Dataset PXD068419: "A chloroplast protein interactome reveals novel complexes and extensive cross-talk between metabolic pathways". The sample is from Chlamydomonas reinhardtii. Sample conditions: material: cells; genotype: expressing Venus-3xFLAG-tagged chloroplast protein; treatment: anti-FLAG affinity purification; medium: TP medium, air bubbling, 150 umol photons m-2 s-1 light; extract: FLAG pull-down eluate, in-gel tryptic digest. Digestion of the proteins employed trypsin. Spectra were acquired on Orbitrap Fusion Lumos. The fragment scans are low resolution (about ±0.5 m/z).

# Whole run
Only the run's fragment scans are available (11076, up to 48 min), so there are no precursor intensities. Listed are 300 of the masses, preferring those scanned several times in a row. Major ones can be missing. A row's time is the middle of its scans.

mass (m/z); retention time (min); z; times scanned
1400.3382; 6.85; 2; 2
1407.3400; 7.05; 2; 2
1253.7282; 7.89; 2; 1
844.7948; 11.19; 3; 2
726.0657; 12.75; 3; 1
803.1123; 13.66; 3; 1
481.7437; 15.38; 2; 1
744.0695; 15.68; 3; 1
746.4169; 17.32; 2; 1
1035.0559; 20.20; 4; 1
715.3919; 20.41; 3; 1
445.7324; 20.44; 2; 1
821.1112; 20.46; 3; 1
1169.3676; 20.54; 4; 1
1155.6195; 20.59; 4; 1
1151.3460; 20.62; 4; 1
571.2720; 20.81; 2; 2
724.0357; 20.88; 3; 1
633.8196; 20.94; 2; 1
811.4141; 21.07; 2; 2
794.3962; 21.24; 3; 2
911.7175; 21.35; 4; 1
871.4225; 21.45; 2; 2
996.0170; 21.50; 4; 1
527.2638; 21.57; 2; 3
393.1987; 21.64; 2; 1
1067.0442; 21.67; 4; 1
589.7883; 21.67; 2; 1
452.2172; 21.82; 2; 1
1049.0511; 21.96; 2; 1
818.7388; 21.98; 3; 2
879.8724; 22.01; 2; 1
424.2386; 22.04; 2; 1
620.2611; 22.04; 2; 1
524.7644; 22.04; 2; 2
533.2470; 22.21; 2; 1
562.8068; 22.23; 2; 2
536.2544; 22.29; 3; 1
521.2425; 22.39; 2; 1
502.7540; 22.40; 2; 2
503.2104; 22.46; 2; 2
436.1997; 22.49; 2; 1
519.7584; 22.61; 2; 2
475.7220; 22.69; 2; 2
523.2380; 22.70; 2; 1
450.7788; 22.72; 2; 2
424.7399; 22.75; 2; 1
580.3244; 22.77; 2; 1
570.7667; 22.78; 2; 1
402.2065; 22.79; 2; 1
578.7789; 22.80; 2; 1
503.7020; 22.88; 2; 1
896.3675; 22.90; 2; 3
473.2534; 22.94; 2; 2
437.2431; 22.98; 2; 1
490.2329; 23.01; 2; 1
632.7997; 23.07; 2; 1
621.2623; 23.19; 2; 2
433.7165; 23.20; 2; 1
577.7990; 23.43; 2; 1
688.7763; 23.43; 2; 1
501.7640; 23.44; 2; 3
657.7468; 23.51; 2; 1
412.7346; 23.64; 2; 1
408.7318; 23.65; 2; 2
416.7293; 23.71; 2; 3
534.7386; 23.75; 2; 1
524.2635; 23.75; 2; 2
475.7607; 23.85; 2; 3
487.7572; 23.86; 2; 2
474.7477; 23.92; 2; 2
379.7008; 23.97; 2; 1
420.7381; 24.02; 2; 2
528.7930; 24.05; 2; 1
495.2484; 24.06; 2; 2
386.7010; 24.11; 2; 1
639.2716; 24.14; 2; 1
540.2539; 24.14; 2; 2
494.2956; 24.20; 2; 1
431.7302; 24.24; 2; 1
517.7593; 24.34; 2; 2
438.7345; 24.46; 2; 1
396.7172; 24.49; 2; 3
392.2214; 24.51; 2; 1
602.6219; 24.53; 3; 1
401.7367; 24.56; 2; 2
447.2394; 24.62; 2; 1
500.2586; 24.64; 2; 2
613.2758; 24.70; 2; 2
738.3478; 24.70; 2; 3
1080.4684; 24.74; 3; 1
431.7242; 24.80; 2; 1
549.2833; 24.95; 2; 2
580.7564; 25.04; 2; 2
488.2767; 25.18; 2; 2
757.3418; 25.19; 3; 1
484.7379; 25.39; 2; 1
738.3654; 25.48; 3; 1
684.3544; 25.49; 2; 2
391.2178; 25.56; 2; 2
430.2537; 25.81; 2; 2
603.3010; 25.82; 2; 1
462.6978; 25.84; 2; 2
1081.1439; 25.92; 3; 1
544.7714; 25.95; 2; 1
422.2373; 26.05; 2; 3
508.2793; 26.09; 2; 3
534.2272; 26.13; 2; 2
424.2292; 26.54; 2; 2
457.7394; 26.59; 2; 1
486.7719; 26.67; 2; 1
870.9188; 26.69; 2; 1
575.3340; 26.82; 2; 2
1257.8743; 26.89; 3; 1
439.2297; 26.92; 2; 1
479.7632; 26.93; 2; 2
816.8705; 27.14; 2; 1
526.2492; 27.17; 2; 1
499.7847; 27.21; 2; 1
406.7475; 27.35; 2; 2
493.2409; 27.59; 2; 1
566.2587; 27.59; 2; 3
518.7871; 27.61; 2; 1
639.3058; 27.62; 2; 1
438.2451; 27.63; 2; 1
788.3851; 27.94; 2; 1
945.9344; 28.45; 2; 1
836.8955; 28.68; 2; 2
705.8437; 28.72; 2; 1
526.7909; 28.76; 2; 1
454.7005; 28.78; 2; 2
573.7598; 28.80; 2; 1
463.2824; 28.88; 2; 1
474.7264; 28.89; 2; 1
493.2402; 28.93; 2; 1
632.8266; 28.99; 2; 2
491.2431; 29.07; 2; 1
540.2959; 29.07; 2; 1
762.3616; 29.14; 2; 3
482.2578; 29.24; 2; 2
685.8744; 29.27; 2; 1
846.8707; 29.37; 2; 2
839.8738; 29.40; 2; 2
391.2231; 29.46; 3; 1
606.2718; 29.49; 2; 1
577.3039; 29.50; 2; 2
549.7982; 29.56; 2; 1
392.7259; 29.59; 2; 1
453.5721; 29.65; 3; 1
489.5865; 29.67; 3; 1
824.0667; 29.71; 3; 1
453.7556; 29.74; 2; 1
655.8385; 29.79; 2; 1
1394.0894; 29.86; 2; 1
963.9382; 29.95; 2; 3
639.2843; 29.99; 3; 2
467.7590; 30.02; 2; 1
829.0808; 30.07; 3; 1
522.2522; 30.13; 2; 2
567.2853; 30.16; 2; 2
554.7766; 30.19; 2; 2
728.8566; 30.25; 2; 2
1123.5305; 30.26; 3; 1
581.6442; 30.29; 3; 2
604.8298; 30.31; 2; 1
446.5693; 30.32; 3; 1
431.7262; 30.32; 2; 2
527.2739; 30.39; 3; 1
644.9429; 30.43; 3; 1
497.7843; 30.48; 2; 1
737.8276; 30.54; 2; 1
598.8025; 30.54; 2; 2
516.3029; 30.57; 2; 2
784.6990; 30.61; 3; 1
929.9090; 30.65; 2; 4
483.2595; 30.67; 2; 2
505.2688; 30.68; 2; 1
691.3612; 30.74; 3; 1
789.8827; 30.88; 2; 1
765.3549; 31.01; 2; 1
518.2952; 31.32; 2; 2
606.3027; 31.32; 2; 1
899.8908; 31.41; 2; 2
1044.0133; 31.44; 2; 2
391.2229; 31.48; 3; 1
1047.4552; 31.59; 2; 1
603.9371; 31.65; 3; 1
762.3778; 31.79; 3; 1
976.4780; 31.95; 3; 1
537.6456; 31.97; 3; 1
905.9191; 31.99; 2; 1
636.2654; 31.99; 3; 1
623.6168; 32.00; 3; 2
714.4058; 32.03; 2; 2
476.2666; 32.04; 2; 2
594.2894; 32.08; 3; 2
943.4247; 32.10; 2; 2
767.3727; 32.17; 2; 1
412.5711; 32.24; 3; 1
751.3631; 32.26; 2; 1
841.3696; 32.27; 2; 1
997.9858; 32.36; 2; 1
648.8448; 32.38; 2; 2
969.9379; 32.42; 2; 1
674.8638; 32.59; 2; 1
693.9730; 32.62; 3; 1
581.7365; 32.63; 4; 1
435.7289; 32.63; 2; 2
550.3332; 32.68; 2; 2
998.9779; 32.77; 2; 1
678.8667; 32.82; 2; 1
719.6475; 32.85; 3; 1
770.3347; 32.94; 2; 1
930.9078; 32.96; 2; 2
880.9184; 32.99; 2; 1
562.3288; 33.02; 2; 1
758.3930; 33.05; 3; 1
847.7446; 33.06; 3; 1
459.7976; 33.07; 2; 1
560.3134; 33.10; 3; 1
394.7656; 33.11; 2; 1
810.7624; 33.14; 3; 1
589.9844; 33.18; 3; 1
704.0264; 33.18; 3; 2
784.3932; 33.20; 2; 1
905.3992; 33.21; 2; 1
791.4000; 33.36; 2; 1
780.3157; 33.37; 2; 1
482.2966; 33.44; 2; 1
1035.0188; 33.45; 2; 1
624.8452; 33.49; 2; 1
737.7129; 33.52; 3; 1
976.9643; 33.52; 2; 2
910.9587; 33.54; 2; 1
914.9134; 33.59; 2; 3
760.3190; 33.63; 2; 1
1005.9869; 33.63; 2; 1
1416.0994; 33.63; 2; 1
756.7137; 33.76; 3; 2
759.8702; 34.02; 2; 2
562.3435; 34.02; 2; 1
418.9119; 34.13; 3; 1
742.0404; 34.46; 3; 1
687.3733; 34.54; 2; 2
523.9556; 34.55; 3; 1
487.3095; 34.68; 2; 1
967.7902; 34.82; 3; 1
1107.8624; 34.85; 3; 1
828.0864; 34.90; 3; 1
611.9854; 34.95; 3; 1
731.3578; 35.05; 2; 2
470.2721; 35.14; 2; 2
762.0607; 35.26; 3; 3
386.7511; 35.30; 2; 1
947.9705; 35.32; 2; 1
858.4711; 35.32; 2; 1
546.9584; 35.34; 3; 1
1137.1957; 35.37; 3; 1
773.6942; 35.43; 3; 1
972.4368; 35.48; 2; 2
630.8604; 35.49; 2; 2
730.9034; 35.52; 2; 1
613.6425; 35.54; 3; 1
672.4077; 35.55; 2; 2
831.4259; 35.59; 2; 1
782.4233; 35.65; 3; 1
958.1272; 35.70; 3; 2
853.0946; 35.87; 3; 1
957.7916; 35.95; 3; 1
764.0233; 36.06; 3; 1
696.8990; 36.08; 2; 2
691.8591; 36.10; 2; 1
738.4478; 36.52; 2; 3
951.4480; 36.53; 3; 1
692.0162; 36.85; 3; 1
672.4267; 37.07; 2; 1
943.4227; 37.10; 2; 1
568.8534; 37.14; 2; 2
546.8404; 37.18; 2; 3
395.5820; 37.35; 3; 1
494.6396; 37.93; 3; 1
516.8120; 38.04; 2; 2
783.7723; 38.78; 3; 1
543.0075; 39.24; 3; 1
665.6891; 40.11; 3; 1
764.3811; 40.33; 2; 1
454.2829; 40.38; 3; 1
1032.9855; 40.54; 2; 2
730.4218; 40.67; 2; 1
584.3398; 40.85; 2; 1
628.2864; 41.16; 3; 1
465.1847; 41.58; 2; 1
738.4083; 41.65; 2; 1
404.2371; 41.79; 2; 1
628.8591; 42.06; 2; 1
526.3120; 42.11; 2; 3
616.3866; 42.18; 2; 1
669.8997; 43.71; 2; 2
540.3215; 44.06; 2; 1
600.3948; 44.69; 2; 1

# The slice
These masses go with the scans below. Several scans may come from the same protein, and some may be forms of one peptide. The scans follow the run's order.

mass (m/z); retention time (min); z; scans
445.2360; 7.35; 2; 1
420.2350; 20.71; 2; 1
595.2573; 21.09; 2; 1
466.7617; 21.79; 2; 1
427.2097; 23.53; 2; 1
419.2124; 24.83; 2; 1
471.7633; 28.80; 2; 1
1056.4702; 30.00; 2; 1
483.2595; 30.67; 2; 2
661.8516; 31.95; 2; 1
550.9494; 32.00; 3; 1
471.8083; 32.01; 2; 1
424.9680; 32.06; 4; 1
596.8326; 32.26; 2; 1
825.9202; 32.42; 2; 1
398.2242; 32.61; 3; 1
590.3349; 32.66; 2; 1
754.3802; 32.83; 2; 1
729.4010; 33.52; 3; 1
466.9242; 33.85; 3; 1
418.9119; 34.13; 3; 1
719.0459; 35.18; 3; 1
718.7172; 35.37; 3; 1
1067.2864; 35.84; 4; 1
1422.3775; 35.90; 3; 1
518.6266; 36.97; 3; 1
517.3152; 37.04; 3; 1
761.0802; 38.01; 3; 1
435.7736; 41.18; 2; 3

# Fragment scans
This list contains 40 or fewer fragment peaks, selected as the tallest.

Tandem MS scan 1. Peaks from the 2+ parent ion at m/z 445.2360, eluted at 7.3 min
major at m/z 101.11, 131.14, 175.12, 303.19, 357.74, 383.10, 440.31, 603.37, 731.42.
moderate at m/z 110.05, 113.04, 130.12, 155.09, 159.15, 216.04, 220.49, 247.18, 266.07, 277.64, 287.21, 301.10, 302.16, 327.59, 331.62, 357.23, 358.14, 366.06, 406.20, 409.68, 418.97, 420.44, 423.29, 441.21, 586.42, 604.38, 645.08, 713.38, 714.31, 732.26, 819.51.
Candidate: ASQYHKR - 0.98
Peaks accounted for: {"y4+": 603.37, "y3+": 440.31, "y1+": 175.12, "y2+": 303.19, "a2+": 131.14, "y5+": 731.42, "y4+ 13C": 604.38, "y6++": 409.68, "b2+": 159.15, "imm H": 110.05, "y3-NH3+": 423.29, "y3+ 13C": 441.21, "b3+": 287.21}

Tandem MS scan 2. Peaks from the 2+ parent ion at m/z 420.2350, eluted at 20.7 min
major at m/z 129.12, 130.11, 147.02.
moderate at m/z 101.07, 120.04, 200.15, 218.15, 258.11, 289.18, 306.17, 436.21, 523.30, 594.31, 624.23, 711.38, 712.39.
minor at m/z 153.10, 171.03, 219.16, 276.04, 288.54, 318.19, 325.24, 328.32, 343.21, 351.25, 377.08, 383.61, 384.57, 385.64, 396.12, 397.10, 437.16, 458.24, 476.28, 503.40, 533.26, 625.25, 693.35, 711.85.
Candidate: KSTSFAAK - 0.99
Peaks accounted for: {"y1-H2O+": 129.12, "y1+": 147.02, "y7+": 711.38, "y2+": 218.15, "imm F": 120.04, "y3+ or a3+": 289.18, "y6+": 624.23, "y5+": 523.30, "y4+": 436.21, "a6+": 594.31, "y2-H2O+": 200.15, "a1+": 101.07, "y6+ 13C": 625.25, "b5-H2O+": 533.26}

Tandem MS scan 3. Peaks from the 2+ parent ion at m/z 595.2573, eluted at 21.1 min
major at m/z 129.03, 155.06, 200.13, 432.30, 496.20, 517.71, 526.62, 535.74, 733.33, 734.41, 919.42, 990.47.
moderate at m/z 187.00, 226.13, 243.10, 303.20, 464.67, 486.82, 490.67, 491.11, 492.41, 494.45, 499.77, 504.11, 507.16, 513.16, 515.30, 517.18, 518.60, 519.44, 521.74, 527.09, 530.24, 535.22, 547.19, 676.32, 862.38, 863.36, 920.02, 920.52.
Candidate: AGAAGEGEDERQ - 0.99
Peaks accounted for: {"y6+": 733.33, "y8+": 919.42, "y3+": 432.30, "b3+": 200.13, "y6+ 13C": 734.41, "b2+": 129.03, "b7-H2O+ or y9++": 496.20, "y9+": 990.47, "y2+": 303.20, "y4+": 547.19, "y7+": 862.38, "y4-NH3+": 530.24, "y5+": 676.32, "a4+": 243.10}

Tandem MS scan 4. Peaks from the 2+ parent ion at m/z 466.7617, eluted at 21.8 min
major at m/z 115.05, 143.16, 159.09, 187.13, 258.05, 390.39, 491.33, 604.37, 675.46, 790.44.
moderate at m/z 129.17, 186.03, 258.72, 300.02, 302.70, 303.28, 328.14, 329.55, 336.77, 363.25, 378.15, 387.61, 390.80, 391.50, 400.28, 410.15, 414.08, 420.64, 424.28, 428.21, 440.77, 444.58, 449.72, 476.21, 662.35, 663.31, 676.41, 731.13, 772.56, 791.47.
Candidate: AADALTSRK - 0.95
Peaks accounted for: {"y4+": 491.33, "y5+": 604.37, "b3+": 258.05, "y7+": 790.44, "y6+": 675.46, "a2+": 115.05, "b2+": 143.16, "y3+": 390.39, "y6+ 13C": 676.41, "y7+ 13C": 791.47, "y1-H2O+": 129.17, "b5-H2O+": 424.28, "y2+": 303.28, "y5++": 302.70}

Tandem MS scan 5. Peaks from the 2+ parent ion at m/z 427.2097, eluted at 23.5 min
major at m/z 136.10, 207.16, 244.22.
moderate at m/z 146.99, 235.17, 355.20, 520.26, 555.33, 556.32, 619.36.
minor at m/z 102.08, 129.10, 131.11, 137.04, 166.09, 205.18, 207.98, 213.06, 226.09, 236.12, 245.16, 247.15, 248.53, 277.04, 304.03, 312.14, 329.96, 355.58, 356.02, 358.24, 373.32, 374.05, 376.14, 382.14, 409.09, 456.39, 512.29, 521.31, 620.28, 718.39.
Candidate: AYVM[+15.9949]EPK - 0.99
Peaks accounted for: {"imm Y": 136.10, "a2+": 207.16, "y2+": 244.22, "y4+": 520.26, "y3-H2O+": 355.20, "b2+": 235.17, "y5+": 619.36, "y1+": 146.99, "y5+ 13C": 620.28, "y3+": 373.32, "y1-H2O+": 129.10, "y4+ 13C": 521.31}

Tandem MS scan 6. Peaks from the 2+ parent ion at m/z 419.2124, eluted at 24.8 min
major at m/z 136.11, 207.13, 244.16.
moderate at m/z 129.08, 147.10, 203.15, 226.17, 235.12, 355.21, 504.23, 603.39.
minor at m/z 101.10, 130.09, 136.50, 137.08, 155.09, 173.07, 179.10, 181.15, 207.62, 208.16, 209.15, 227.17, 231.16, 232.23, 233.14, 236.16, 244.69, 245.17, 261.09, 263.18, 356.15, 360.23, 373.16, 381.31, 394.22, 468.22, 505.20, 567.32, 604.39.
Compared with scan 5, the neutral mass is about 15.99 Da lighter. Recurring here: that scan's b2+, y1+, y2+ and y3+. Moved by the same mass: scan 5's y4+ to 504.23, y5+ to 603.39.
Candidate: AYVMEPK - 0.99
Peaks accounted for: {"imm Y": 136.11, "y2+": 244.16, "a2+": 207.13, "y3-H2O+": 355.21, "y5+": 603.39, "b2+": 235.12, "y4+": 504.23, "y2-H2O+": 226.17, "y1-H2O+": 129.08, "y1+": 147.10, "y5+ 13C": 604.39, "y3+": 373.16, "y4+ 13C": 505.20}

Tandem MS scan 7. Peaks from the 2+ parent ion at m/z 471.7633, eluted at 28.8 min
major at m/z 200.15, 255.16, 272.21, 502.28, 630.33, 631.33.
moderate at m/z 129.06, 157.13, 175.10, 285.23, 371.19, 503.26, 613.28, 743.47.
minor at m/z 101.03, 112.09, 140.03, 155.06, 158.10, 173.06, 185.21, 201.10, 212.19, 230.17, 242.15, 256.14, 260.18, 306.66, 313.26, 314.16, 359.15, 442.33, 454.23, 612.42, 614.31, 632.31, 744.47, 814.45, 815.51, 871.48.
Candidate: AGAIQMVPR - 0.99
Peaks accounted for: {"y2-NH3+": 255.16, "y5+": 630.33, "y4+": 502.28, "y2+": 272.21, "b3+": 200.15, "y5+ 13C": 631.33, "y1+": 175.10, "b2+": 129.06, "y5-NH3+": 613.28, "y6+": 743.47, "y1-H2O+": 157.13, "y4+ 13C": 503.26, "y3+": 371.19, "a4+": 285.23, "y6+ 13C": 744.47, "b4+": 313.26, "a2+": 101.03, "y7+": 814.45, "y5-NH3+ 13C": 614.31, "y8+": 871.48, "y7+ 13C": 815.51}

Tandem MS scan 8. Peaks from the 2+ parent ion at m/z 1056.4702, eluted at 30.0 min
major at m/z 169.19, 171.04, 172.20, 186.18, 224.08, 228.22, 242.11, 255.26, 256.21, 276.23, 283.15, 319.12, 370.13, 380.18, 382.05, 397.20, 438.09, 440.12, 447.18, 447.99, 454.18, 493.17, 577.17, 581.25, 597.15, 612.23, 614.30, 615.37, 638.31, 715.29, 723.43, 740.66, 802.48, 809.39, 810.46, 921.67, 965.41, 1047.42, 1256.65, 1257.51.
Candidate: TSASPANNLAGYYSTC[+57.0215]SYGK - 0.90
Peaks accounted for: {"y4+": 454.18, "y6+": 715.29, "y5+": 614.30, "b2-H2O+": 171.04, "b3-H2O+": 242.11, "y8+": 965.41, "p-H2O++": 1047.42, "y11+": 1256.65, "y7+": 802.48, "y2-H2O+": 186.18, "b7-NH3+": 612.23}

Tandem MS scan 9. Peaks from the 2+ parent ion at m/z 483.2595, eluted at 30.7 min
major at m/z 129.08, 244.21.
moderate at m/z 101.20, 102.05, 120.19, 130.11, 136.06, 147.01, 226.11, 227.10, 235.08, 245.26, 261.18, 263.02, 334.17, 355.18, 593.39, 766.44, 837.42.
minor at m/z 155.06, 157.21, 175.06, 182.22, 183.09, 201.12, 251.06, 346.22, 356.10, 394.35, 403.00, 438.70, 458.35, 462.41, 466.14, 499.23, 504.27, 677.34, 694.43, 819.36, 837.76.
Compared with scan 6, this peptide measures about 128.09 Da heavier. The peaks in common include scan 6's y1+, y2+ and y4+.
Candidate: KAYVMEPK - 0.99
Peaks accounted for: {"y2+": 244.21, "y1-H2O+": 129.08, "y3-H2O+": 355.18, "y2-H2O+": 226.11, "y6+": 766.44, "y1+": 147.01, "b5+": 593.39, "a1+": 101.20, "y7+": 837.42, "imm Y": 136.06, "y4+": 504.27, "b2-H2O+": 182.22, "b3-NH3+": 346.22, "y3-H2O+ 13C": 356.10, "a6+": 694.43, "b4+": 462.41}

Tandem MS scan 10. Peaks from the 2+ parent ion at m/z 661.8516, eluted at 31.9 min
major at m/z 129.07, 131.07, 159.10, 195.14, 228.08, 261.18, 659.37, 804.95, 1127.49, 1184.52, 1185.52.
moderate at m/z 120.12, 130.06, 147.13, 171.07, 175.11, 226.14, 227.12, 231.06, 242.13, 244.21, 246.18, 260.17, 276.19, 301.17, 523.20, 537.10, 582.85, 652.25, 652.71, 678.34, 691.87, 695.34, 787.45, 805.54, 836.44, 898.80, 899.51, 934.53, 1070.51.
Candidate: SATEFKGDLLNK - 0.99
Peaks accounted for: {"y1-H2O+": 129.07, "y2+": 261.18, "y6+": 659.37, "b2+": 159.10, "a2+": 131.07, "y8+": 934.53, "y7+": 787.45, "p-H2O++": 652.71, "b3-H2O+": 242.13, "y2-NH3+": 244.21, "imm F": 120.12, "y10++": 582.85, "b3+": 260.17, "y1+": 147.13, "b8+": 836.44}

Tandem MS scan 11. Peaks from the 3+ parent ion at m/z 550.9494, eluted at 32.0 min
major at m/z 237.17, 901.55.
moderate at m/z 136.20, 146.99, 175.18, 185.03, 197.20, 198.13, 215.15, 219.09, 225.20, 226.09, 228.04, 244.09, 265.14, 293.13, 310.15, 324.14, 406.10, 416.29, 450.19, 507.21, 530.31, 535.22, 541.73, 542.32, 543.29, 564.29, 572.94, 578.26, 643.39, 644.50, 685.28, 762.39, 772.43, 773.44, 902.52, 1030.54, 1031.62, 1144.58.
Candidate: TYELNEEEINKLR - 0.99
Peaks accounted for: {"a2+": 237.17, "y7+": 901.55, "y4+": 530.31, "y8+": 1030.54, "b2+": 265.14, "y5+": 643.39, "y1+": 175.18, "y8+ 13C": 1031.62, "y3+": 416.29, "y9+": 1144.58, "y7+ 13C": 902.52, "y6+": 772.43, "imm Y": 136.20, "b4+": 507.21, "y9++": 572.94, "y5+ 13C": 644.50}

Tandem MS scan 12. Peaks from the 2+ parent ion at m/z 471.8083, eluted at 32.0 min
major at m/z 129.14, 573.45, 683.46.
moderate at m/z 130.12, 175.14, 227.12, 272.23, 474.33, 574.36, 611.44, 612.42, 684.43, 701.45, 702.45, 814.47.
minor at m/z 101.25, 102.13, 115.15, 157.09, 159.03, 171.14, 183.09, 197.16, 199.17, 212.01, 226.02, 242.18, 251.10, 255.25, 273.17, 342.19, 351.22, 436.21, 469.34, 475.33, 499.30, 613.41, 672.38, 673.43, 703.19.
Candidate: AGIKVSVIR - 0.99
Peaks accounted for: {"b2+": 129.14, "y5+": 573.45, "y6-H2O+": 683.46, "y6+": 701.45, "y1+": 175.14, "y4+": 474.33, "y5+ 13C": 574.36, "y6+ 13C": 702.45, "y7+": 814.47, "y6++": 351.22, "y1-H2O+": 157.09, "b5+": 469.34, "y8++": 436.21, "b3+": 242.18, "y4+ 13C": 475.33}

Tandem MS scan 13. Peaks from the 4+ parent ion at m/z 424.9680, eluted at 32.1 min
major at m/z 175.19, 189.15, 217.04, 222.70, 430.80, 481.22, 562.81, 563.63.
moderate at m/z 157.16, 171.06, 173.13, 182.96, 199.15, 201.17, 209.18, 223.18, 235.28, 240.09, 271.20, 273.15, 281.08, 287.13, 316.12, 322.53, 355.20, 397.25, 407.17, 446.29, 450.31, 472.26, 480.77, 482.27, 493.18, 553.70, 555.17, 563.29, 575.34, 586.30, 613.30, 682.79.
Candidate: SEVEKYTTEADLRR - 0.99
Peaks accounted for: {"y9++": 562.81, "y3++": 222.70, "y8++": 481.22, "y1+": 175.19, "b2+": 217.04, "a2+": 189.15, "y7++": 430.80, "y5-NH3+": 613.30, "b3+": 316.12, "b5-H2O+": 555.17, "b5++": 287.13}

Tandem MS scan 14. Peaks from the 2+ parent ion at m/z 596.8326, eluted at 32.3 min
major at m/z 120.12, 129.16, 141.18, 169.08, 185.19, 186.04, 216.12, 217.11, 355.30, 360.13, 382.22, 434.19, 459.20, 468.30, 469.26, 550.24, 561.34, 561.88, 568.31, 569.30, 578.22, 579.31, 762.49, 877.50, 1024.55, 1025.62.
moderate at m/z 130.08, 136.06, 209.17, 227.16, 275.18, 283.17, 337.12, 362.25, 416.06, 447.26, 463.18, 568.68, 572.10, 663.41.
Candidate: APFDVLSTSKK - 0.99
Peaks accounted for: {"y8+": 877.50, "y5+": 550.24, "y9+": 1024.55, "a2+": 141.18, "y9+ 13C": 1025.62, "y7++": 382.22, "y10++": 561.34, "imm F": 120.12, "y7+": 762.49, "b2+": 169.08, "y4+": 463.18, "y6+": 663.41, "y3+": 362.25, "y2+": 275.18}

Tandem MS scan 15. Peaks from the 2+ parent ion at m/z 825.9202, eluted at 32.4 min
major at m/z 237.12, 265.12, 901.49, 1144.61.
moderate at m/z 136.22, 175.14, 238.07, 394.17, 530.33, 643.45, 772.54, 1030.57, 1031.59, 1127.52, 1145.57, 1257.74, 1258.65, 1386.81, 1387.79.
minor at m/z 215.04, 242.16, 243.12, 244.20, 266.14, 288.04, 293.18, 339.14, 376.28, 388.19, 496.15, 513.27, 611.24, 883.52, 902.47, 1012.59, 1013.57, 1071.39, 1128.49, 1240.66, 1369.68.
The same neutral mass as scan 11, at another charge and at about the same time. Recurring here: that scan's b2+, y1+, y4+, y5+, y6+, y7+, y8+ and y9+.
Candidate: TYELNEEEINKLR - 0.99
Peaks accounted for: {"a2+": 237.12, "b2+": 265.12, "y9+": 1144.61, "y7+": 901.49, "b3+": 394.17, "y10+": 1257.74, "y5+": 643.45, "y9-NH3+": 1127.52, "y8+": 1030.57, "y9+ 13C": 1145.57, "y6+": 772.54, "y11+": 1386.81, "y11+ 13C": 1387.79, "y10+ 13C": 1258.65, "y8+ 13C": 1031.59, "y1+": 175.14, "imm Y": 136.22, "y4+": 530.33, "y10-NH3+": 1240.66, "y9-NH3+ 13C": 1128.49, "y8-H2O+": 1012.59, "y11-NH3+": 1369.68, "y2+": 288.04, "y7-H2O+": 883.52, "y7+ 13C": 902.47, "b3-H2O+": 376.28, "y4-NH3+": 513.27}

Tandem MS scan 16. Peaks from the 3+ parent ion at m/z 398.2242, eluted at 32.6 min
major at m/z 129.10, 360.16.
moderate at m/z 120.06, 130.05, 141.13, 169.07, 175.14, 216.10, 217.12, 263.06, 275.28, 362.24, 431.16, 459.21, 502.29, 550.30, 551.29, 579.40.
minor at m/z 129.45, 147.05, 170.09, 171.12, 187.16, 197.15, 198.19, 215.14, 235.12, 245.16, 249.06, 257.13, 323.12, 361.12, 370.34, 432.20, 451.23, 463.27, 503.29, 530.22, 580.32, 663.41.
Same neutral mass as scan 14, at another charge and at about the same time. The peaks in common include that scan's b2+, y2+, y3+, y4+, y5+ and y6+.
Candidate: APFDVLSTSKK - 0.99
Peaks accounted for: {"y1-H2O+": 129.10, "b4+": 431.16, "y5+": 550.30, "imm F": 120.06, "y3+": 362.24, "y2+": 275.28, "a2+": 141.13, "b2+": 169.07, "y5+ 13C": 551.29, "y1+": 147.05, "y4+": 463.27, "b4+ 13C": 432.20, "y6+": 663.41, "b5+": 530.22}

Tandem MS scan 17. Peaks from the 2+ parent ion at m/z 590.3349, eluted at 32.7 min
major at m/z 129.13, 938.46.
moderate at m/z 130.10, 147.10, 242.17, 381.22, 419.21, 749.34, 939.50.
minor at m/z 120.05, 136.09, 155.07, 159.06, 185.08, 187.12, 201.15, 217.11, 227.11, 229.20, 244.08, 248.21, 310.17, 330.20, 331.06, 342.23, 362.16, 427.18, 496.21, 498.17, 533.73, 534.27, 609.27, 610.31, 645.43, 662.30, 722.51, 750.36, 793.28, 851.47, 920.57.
Candidate: LKSEILDAYK - 0.99
Peaks accounted for: {"y1-H2O+": 129.13, "y8+": 938.46, "y8+ 13C": 939.50, "b2+": 242.17, "y1+": 147.10, "y3+": 381.22, "imm Y": 136.09, "y5+": 609.27, "y2+": 310.17, "y7+": 851.47, "y4+": 496.21, "y8-H2O+": 920.57, "y9++": 533.73, "y6+": 722.51}

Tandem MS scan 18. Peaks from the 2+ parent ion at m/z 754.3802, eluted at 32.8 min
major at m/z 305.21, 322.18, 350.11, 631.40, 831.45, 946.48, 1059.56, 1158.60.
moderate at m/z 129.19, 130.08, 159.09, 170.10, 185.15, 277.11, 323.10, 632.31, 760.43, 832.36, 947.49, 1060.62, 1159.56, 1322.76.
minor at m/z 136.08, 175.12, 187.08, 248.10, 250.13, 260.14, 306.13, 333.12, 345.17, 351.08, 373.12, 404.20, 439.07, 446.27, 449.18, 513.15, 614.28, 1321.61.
Candidate: WYVIDAEGQTLGR - 0.99
Peaks accounted for: {"a2+": 322.18, "b2+": 350.11, "y9+": 946.48, "y8+": 831.45, "y10+": 1059.56, "y11+": 1158.60, "y6+": 631.40, "y11+ 13C": 1159.56, "y10+ 13C": 1060.62, "y7+": 760.43, "y8+ 13C": 832.36, "y9+ 13C": 947.49, "y6+ 13C": 632.31, "b3+": 449.18, "y1+": 175.12, "imm Y": 136.08, "y12+": 1321.61, "y3+": 345.17, "b2-NH3+": 333.12, "b2+ 13C": 351.08, "y4+": 446.27, "y6-NH3+": 614.28}

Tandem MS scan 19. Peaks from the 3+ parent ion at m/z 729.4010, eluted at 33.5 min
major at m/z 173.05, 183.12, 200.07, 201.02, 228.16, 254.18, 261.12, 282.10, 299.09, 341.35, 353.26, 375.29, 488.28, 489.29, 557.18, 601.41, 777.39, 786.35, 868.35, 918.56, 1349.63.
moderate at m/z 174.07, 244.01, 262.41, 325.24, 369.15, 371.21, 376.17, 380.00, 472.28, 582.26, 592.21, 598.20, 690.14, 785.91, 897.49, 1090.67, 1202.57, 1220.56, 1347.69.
Candidate: EAVAQVQIKEGN[+0.9840]GLFIINNK - 0.95
Peaks accounted for: {"b2+": 201.02, "a2+": 173.05, "y3+": 375.29, "y2+": 261.12, "b2-H2O+": 183.12, "y8+": 918.56, "y4+": 488.28, "b3-H2O+": 282.10, "y5+": 601.41, "y12+": 1347.69, "y14-H2O++": 785.91, "y10+": 1090.67, "b6+": 598.20, "b17-H2O++": 897.49, "y11-NH3+": 1202.57, "b4+": 371.21}

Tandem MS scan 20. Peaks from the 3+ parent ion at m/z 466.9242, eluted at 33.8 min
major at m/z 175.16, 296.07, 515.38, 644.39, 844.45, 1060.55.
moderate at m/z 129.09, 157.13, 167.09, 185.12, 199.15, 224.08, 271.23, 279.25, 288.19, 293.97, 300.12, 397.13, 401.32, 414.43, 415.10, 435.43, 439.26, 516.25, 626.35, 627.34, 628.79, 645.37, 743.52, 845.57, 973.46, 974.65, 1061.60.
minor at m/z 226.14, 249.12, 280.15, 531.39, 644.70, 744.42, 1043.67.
Candidate: GALPSETVENLLR - 0.99
Peaks accounted for: {"y5+": 644.39, "y4+": 515.38, "y1+": 175.16, "y9+": 1060.55, "y7+": 844.45, "y9+ 13C": 1061.60, "y6+": 743.52, "y2+": 288.19, "y1-H2O+": 157.13, "b2+": 129.09, "y8+": 973.46, "y7+ 13C": 845.57, "y2-NH3+": 271.23, "y5-H2O+": 626.35, "y3+": 401.32, "y8+ 13C": 974.65, "y4+ 13C": 516.25, "b3-H2O+": 224.08, "y6+ 13C": 744.42}

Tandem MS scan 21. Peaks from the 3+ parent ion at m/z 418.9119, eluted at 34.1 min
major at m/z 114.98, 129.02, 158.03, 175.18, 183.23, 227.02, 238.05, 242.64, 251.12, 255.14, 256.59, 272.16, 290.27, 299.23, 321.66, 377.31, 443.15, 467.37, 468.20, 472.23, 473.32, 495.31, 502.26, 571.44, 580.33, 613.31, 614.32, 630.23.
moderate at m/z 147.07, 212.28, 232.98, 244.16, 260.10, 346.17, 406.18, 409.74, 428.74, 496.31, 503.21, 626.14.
Against scan 7, this peptide measures about 312.20 Da heavier. Shared peaks include that scan's y1+, y2+, y4+ and y5+.
Candidate: RRAGAIQMVPR - 0.99
Peaks accounted for: {"y9++": 472.23, "b7++": 377.31, "y1+": 175.18, "y4+": 502.26, "b8++": 443.15, "y2+": 272.16, "y5+": 630.23, "b5++": 256.59, "a1+": 129.02, "y4+ 13C": 503.21}

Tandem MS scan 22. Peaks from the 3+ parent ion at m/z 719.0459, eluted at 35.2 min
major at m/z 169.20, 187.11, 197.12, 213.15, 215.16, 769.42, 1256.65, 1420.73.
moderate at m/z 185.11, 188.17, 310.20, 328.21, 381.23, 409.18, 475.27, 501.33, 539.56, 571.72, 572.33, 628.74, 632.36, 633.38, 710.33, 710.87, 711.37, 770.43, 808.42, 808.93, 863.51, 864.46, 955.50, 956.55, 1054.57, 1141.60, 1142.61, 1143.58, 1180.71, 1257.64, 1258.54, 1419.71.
Candidate: TLLPDPVYN[+0.9840]SVSVHMLVNR - 0.95
Peaks accounted for: {"a2+": 187.11, "b2+": 215.16, "y11+": 1256.65, "y6+": 769.42, "b4++": 213.15, "b2-H2O+": 197.12, "y12+": 1419.71, "y8+": 955.50, "y10+": 1141.60, "y11+ 13C": 1257.64, "y12++": 710.33, "y5+": 632.36, "y10+ 13C": 1142.61, "y6+ 13C": 770.43, "b3-H2O+": 310.20, "y11++": 628.74, "y14++": 808.42, "y9+": 1054.57, "y4+": 501.33, "y5+ 13C": 633.38, "y10++ or y15-H2O+++": 571.72, "y8+ 13C": 956.55, "y14+++": 539.56, "y10+++": 381.23, "b3+": 328.21}

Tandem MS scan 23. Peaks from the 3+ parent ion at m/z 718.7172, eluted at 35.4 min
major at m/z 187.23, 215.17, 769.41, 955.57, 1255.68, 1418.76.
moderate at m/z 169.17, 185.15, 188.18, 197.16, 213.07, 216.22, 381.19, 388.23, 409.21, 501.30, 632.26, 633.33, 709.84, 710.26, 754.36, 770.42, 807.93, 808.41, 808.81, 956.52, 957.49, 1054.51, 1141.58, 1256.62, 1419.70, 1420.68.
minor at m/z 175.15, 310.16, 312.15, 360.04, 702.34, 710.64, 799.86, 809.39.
Against scan 22, the neutral mass is about 0.99 Da lighter. Shared peaks include scan 22's y5+, y6+, y8+, y9+, y10+, y10+++, y12++ and y14++.
Candidate: TLLPDPVYNSVSVHMLVNR - 0.99
Peaks accounted for: {"a2+": 187.23, "b2+": 215.17, "y8+": 955.57, "y6+": 769.41, "y12+": 1418.76, "y11+": 1255.68, "y14++": 807.93, "y12+ 13C": 1419.70, "y10+": 1141.58, "y5+": 632.26, "y11+ 13C": 1256.62, "b2-H2O+": 197.16, "y8+ 13C": 956.52, "y4+": 501.30, "y12++": 709.84, "y5+ 13C": 633.33, "y9+": 1054.51, "y6+ 13C": 770.42, "y3+": 388.23, "y10+++": 381.19, "y1+": 175.15}

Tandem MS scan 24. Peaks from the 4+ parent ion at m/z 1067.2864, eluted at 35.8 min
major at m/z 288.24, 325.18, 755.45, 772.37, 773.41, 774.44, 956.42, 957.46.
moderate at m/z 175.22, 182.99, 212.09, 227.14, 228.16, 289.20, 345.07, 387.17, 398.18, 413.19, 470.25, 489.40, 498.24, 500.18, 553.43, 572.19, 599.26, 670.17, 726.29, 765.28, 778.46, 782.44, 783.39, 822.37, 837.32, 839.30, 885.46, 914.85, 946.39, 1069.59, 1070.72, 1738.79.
Candidate: ALC[+57.0215]LLSTNTNPSANQNNLPNIYIPEGEGEALAIPNASDIR selected as M+1 - 0.55
Peaks accounted for: {"y7+": 772.37, "y9+": 956.42, "y2+": 288.24, "y7+ 13C": 773.41, "y7-NH3+": 755.45, "y9+ 13C": 957.46, "a9+": 946.39, "y8+": 885.46, "y10+": 1069.59, "y10+ 13C": 1070.72, "b3+": 345.07, "y17+": 1738.79, "y7++": 387.17, "y1+": 175.22}

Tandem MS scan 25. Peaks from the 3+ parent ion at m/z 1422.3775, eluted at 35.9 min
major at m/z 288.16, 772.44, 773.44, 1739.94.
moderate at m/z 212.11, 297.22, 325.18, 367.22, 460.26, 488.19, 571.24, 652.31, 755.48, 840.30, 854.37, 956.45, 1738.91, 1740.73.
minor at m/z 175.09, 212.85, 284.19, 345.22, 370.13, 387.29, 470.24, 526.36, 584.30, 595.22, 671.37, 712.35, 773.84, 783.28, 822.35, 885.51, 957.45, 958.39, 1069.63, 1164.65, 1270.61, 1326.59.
Candidate: ALC[+57.0215]LLSTNTNPSANQNNLPNIYIPEGEGEALAIPNASDIR - 0.90
Peaks accounted for: {"y7+": 772.44, "y7+ 13C": 773.44, "y2+": 288.16, "y9+ or b9-H2O+": 956.45, "y17+": 1738.91, "b5+": 571.24, "y1+": 175.09, "b3+": 345.22, "y10+": 1069.63, "y8+": 885.51}

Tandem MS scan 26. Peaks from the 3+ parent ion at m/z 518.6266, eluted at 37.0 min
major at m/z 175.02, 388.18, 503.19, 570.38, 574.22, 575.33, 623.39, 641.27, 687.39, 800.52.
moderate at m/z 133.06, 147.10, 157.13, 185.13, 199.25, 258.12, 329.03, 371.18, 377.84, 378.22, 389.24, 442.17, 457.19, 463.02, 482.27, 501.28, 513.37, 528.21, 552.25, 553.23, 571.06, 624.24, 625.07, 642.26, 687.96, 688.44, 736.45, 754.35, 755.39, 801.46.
Candidate: QADAALALLLADAAAR - 0.99
Peaks accounted for: {"y6+": 574.22, "y5+": 503.19, "y7+": 687.39, "y4+": 388.18, "y8+": 800.52, "y6+ 13C": 575.33, "y1+": 175.02, "b7+": 641.27, "b6+": 570.38, "b8+": 754.35, "b6-H2O+": 552.25, "b7+ 13C": 642.26, "b5+ or y9++": 457.19, "y8+ 13C": 801.46, "b8++": 377.84, "y4-NH3+": 371.18, "b8+ 13C": 755.39}

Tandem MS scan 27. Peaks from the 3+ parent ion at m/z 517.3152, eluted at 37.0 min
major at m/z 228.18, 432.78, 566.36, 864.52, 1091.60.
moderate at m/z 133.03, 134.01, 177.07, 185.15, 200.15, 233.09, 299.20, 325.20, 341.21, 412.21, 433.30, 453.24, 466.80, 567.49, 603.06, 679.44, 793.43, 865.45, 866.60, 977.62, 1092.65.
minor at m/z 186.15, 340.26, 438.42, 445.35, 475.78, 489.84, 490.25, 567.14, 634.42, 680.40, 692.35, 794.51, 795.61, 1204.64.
Candidate: KPQVIINAINLLVD - 0.99
Peaks accounted for: {"b8+": 864.52, "b8++": 432.78, "b5+": 566.36, "b10+": 1091.60, "y2+": 233.09, "y1+": 134.01, "b4+": 453.24, "b8+ 13C": 865.45, "b10+ 13C": 1092.65, "b6+": 679.44, "b7+": 793.43, "b9+": 977.62, "b11++": 603.06, "b11+": 1204.64, "b7+ 13C": 794.51, "b6++": 340.26, "b6+ 13C": 680.40}

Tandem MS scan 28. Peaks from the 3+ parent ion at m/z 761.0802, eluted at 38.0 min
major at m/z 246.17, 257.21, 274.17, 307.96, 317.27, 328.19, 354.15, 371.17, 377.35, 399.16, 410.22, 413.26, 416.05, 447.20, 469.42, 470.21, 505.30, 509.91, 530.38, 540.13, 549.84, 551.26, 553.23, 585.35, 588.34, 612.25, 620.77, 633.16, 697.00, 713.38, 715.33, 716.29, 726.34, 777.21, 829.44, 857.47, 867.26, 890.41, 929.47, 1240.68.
Candidate: AGGAAATAAAAATAAAALAAAGGAAAAAVK - 0.90
Peaks accounted for: {"y9+": 715.33, "b4+": 257.21, "y9+ 13C": 716.29, "b10+": 713.38, "y2+": 246.17, "b5+": 328.19, "y3+": 317.27, "y11+": 857.47, "y6+": 530.38, "b6+": 399.16, "b15++": 549.84, "b17++": 620.77, "b17+": 1240.68, "b16++": 585.35}

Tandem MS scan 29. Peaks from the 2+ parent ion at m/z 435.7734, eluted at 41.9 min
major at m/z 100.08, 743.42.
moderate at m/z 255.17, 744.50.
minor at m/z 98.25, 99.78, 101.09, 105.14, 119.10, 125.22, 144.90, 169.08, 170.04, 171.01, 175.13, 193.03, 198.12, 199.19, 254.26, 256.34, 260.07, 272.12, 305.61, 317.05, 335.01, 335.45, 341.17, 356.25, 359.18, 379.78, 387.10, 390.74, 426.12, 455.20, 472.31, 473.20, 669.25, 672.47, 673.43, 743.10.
Candidate: unassigned

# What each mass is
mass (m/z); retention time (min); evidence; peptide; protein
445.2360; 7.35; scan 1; ASQYHKR; rps9
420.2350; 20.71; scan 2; KSTSFAAK; rps11
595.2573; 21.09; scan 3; AGAAGEGEDERQ; Uncharacterized protein (A0A2K3DLC4)
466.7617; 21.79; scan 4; AADALTSRK; 60S ribosomal protein L7 (A0A2K3D598)
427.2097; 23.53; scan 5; AYVM[+15.9949]EPK; 30S ribosomal protein S16, chloroplastic (A8JDN8)
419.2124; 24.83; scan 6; AYVMEPK; 30S ribosomal protein S16, chloroplastic (A8JDN8)
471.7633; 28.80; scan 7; AGAIQMVPR; rps7
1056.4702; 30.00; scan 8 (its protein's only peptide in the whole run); TSASPANNLAGYYSTC[+57.0215]SYGK; Peptidase M11 gametolysin domain-containing protein (A8IZV1) (rests on one peptide)
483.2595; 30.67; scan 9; KAYVMEPK; 30S ribosomal protein S16, chloroplastic (A8JDN8)
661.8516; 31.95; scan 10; SATEFKGDLLNK; Uncharacterized protein (A8HWZ6)
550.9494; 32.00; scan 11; TYELNEEEINKLR; Uncharacterized protein (A8JDP6)
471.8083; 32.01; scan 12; AGIKVSVIR; rps11
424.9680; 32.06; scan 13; SEVEKYTTEADLRR; Uncharacterized protein (A8JDP6)
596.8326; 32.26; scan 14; APFDVLSTSKK; rps9
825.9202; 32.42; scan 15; TYELNEEEINKLR; Uncharacterized protein (A8JDP6)
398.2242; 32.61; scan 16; APFDVLSTSKK; rps9
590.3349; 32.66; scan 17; LKSEILDAYK; rps7
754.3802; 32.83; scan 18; WYVIDAEGQTLGR; Uncharacterized protein (A8HWZ6)
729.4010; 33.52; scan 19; EAVAQVQIKEGN[+0.9840]GLFIINNK; rps9
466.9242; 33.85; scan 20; GALPSETVENLLR; 30S ribosomal protein S16, chloroplastic (A8JDN8)
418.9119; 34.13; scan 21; RRAGAIQMVPR; rps7
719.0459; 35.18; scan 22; TLLPDPVYN[+0.9840]SVSVHMLVNR; rps7
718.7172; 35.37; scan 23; TLLPDPVYNSVSVHMLVNR; rps7
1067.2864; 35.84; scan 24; ALC[+57.0215]LLSTNTNPSANQNNLPNIYIPEGEGEALAIPNASDIR selected as M+1 (uncertain); rps9, if the peptide is right
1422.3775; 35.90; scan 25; ALC[+57.0215]LLSTNTNPSANQNNLPNIYIPEGEGEALAIPNASDIR; rps9
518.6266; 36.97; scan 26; QADAALALLLADAAAR; Uncharacterized protein (A0A2K3DLC4)
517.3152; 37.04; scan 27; KPQVIINAINLLVD; rps7
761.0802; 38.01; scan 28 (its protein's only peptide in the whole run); AGGAAATAAAAATAAAALAAAGGAAAAAVK; Uncharacterized protein (A0A2K3DCU4) (rests on one peptide)
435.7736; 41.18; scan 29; unknown; -

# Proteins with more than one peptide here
- Scans 1, 14, 16, 19 and 25: 4 peptides of Small ribosomal subunit protein uS9c (rps9, O20029). These scans cover residues 13-32, 50-60, 117-156 and 185-191 of its 191 residues. Scan 24 may belong here too.
- Scans 2 and 12: 2 peptides of Small ribosomal subunit protein uS11c (rps11, Q7YKX3). These scans cover residues 58-65 and 104-112 of its 130 residues.
- Scans 3 and 26: 2 peptides of Uncharacterized protein (CHLRE_07g350950v5, A0A2K3DLC4). These scans cover residues 141-156 and 299-310 of its 310 residues.
- Scans 5, 6, 9 and 20: 3 peptides of 30S ribosomal protein S16, chloroplastic (CHLRE_12g494450v5, A8JDN8). These scans cover residues 95-115 of its 128 residues.
- Scans 7, 17, 21, 22, 23 and 27: 5 peptides of Small ribosomal subunit protein uS7c (rps7, P48267). These scans cover residues 11-29, 79-89, 121-130 and 155-168 of its 168 residues.
- Scans 10 and 18: 2 peptides of Uncharacterized protein (CHLRE_06g264350v5, A8HWZ6). These scans cover residues 49-60 and 76-88 of its 225 residues.
- Scans 11, 13 and 15: 2 peptides of Uncharacterized protein (CHLRE_12g493950v5, A8JDP6). These scans cover residues 85-111 of its 164 residues.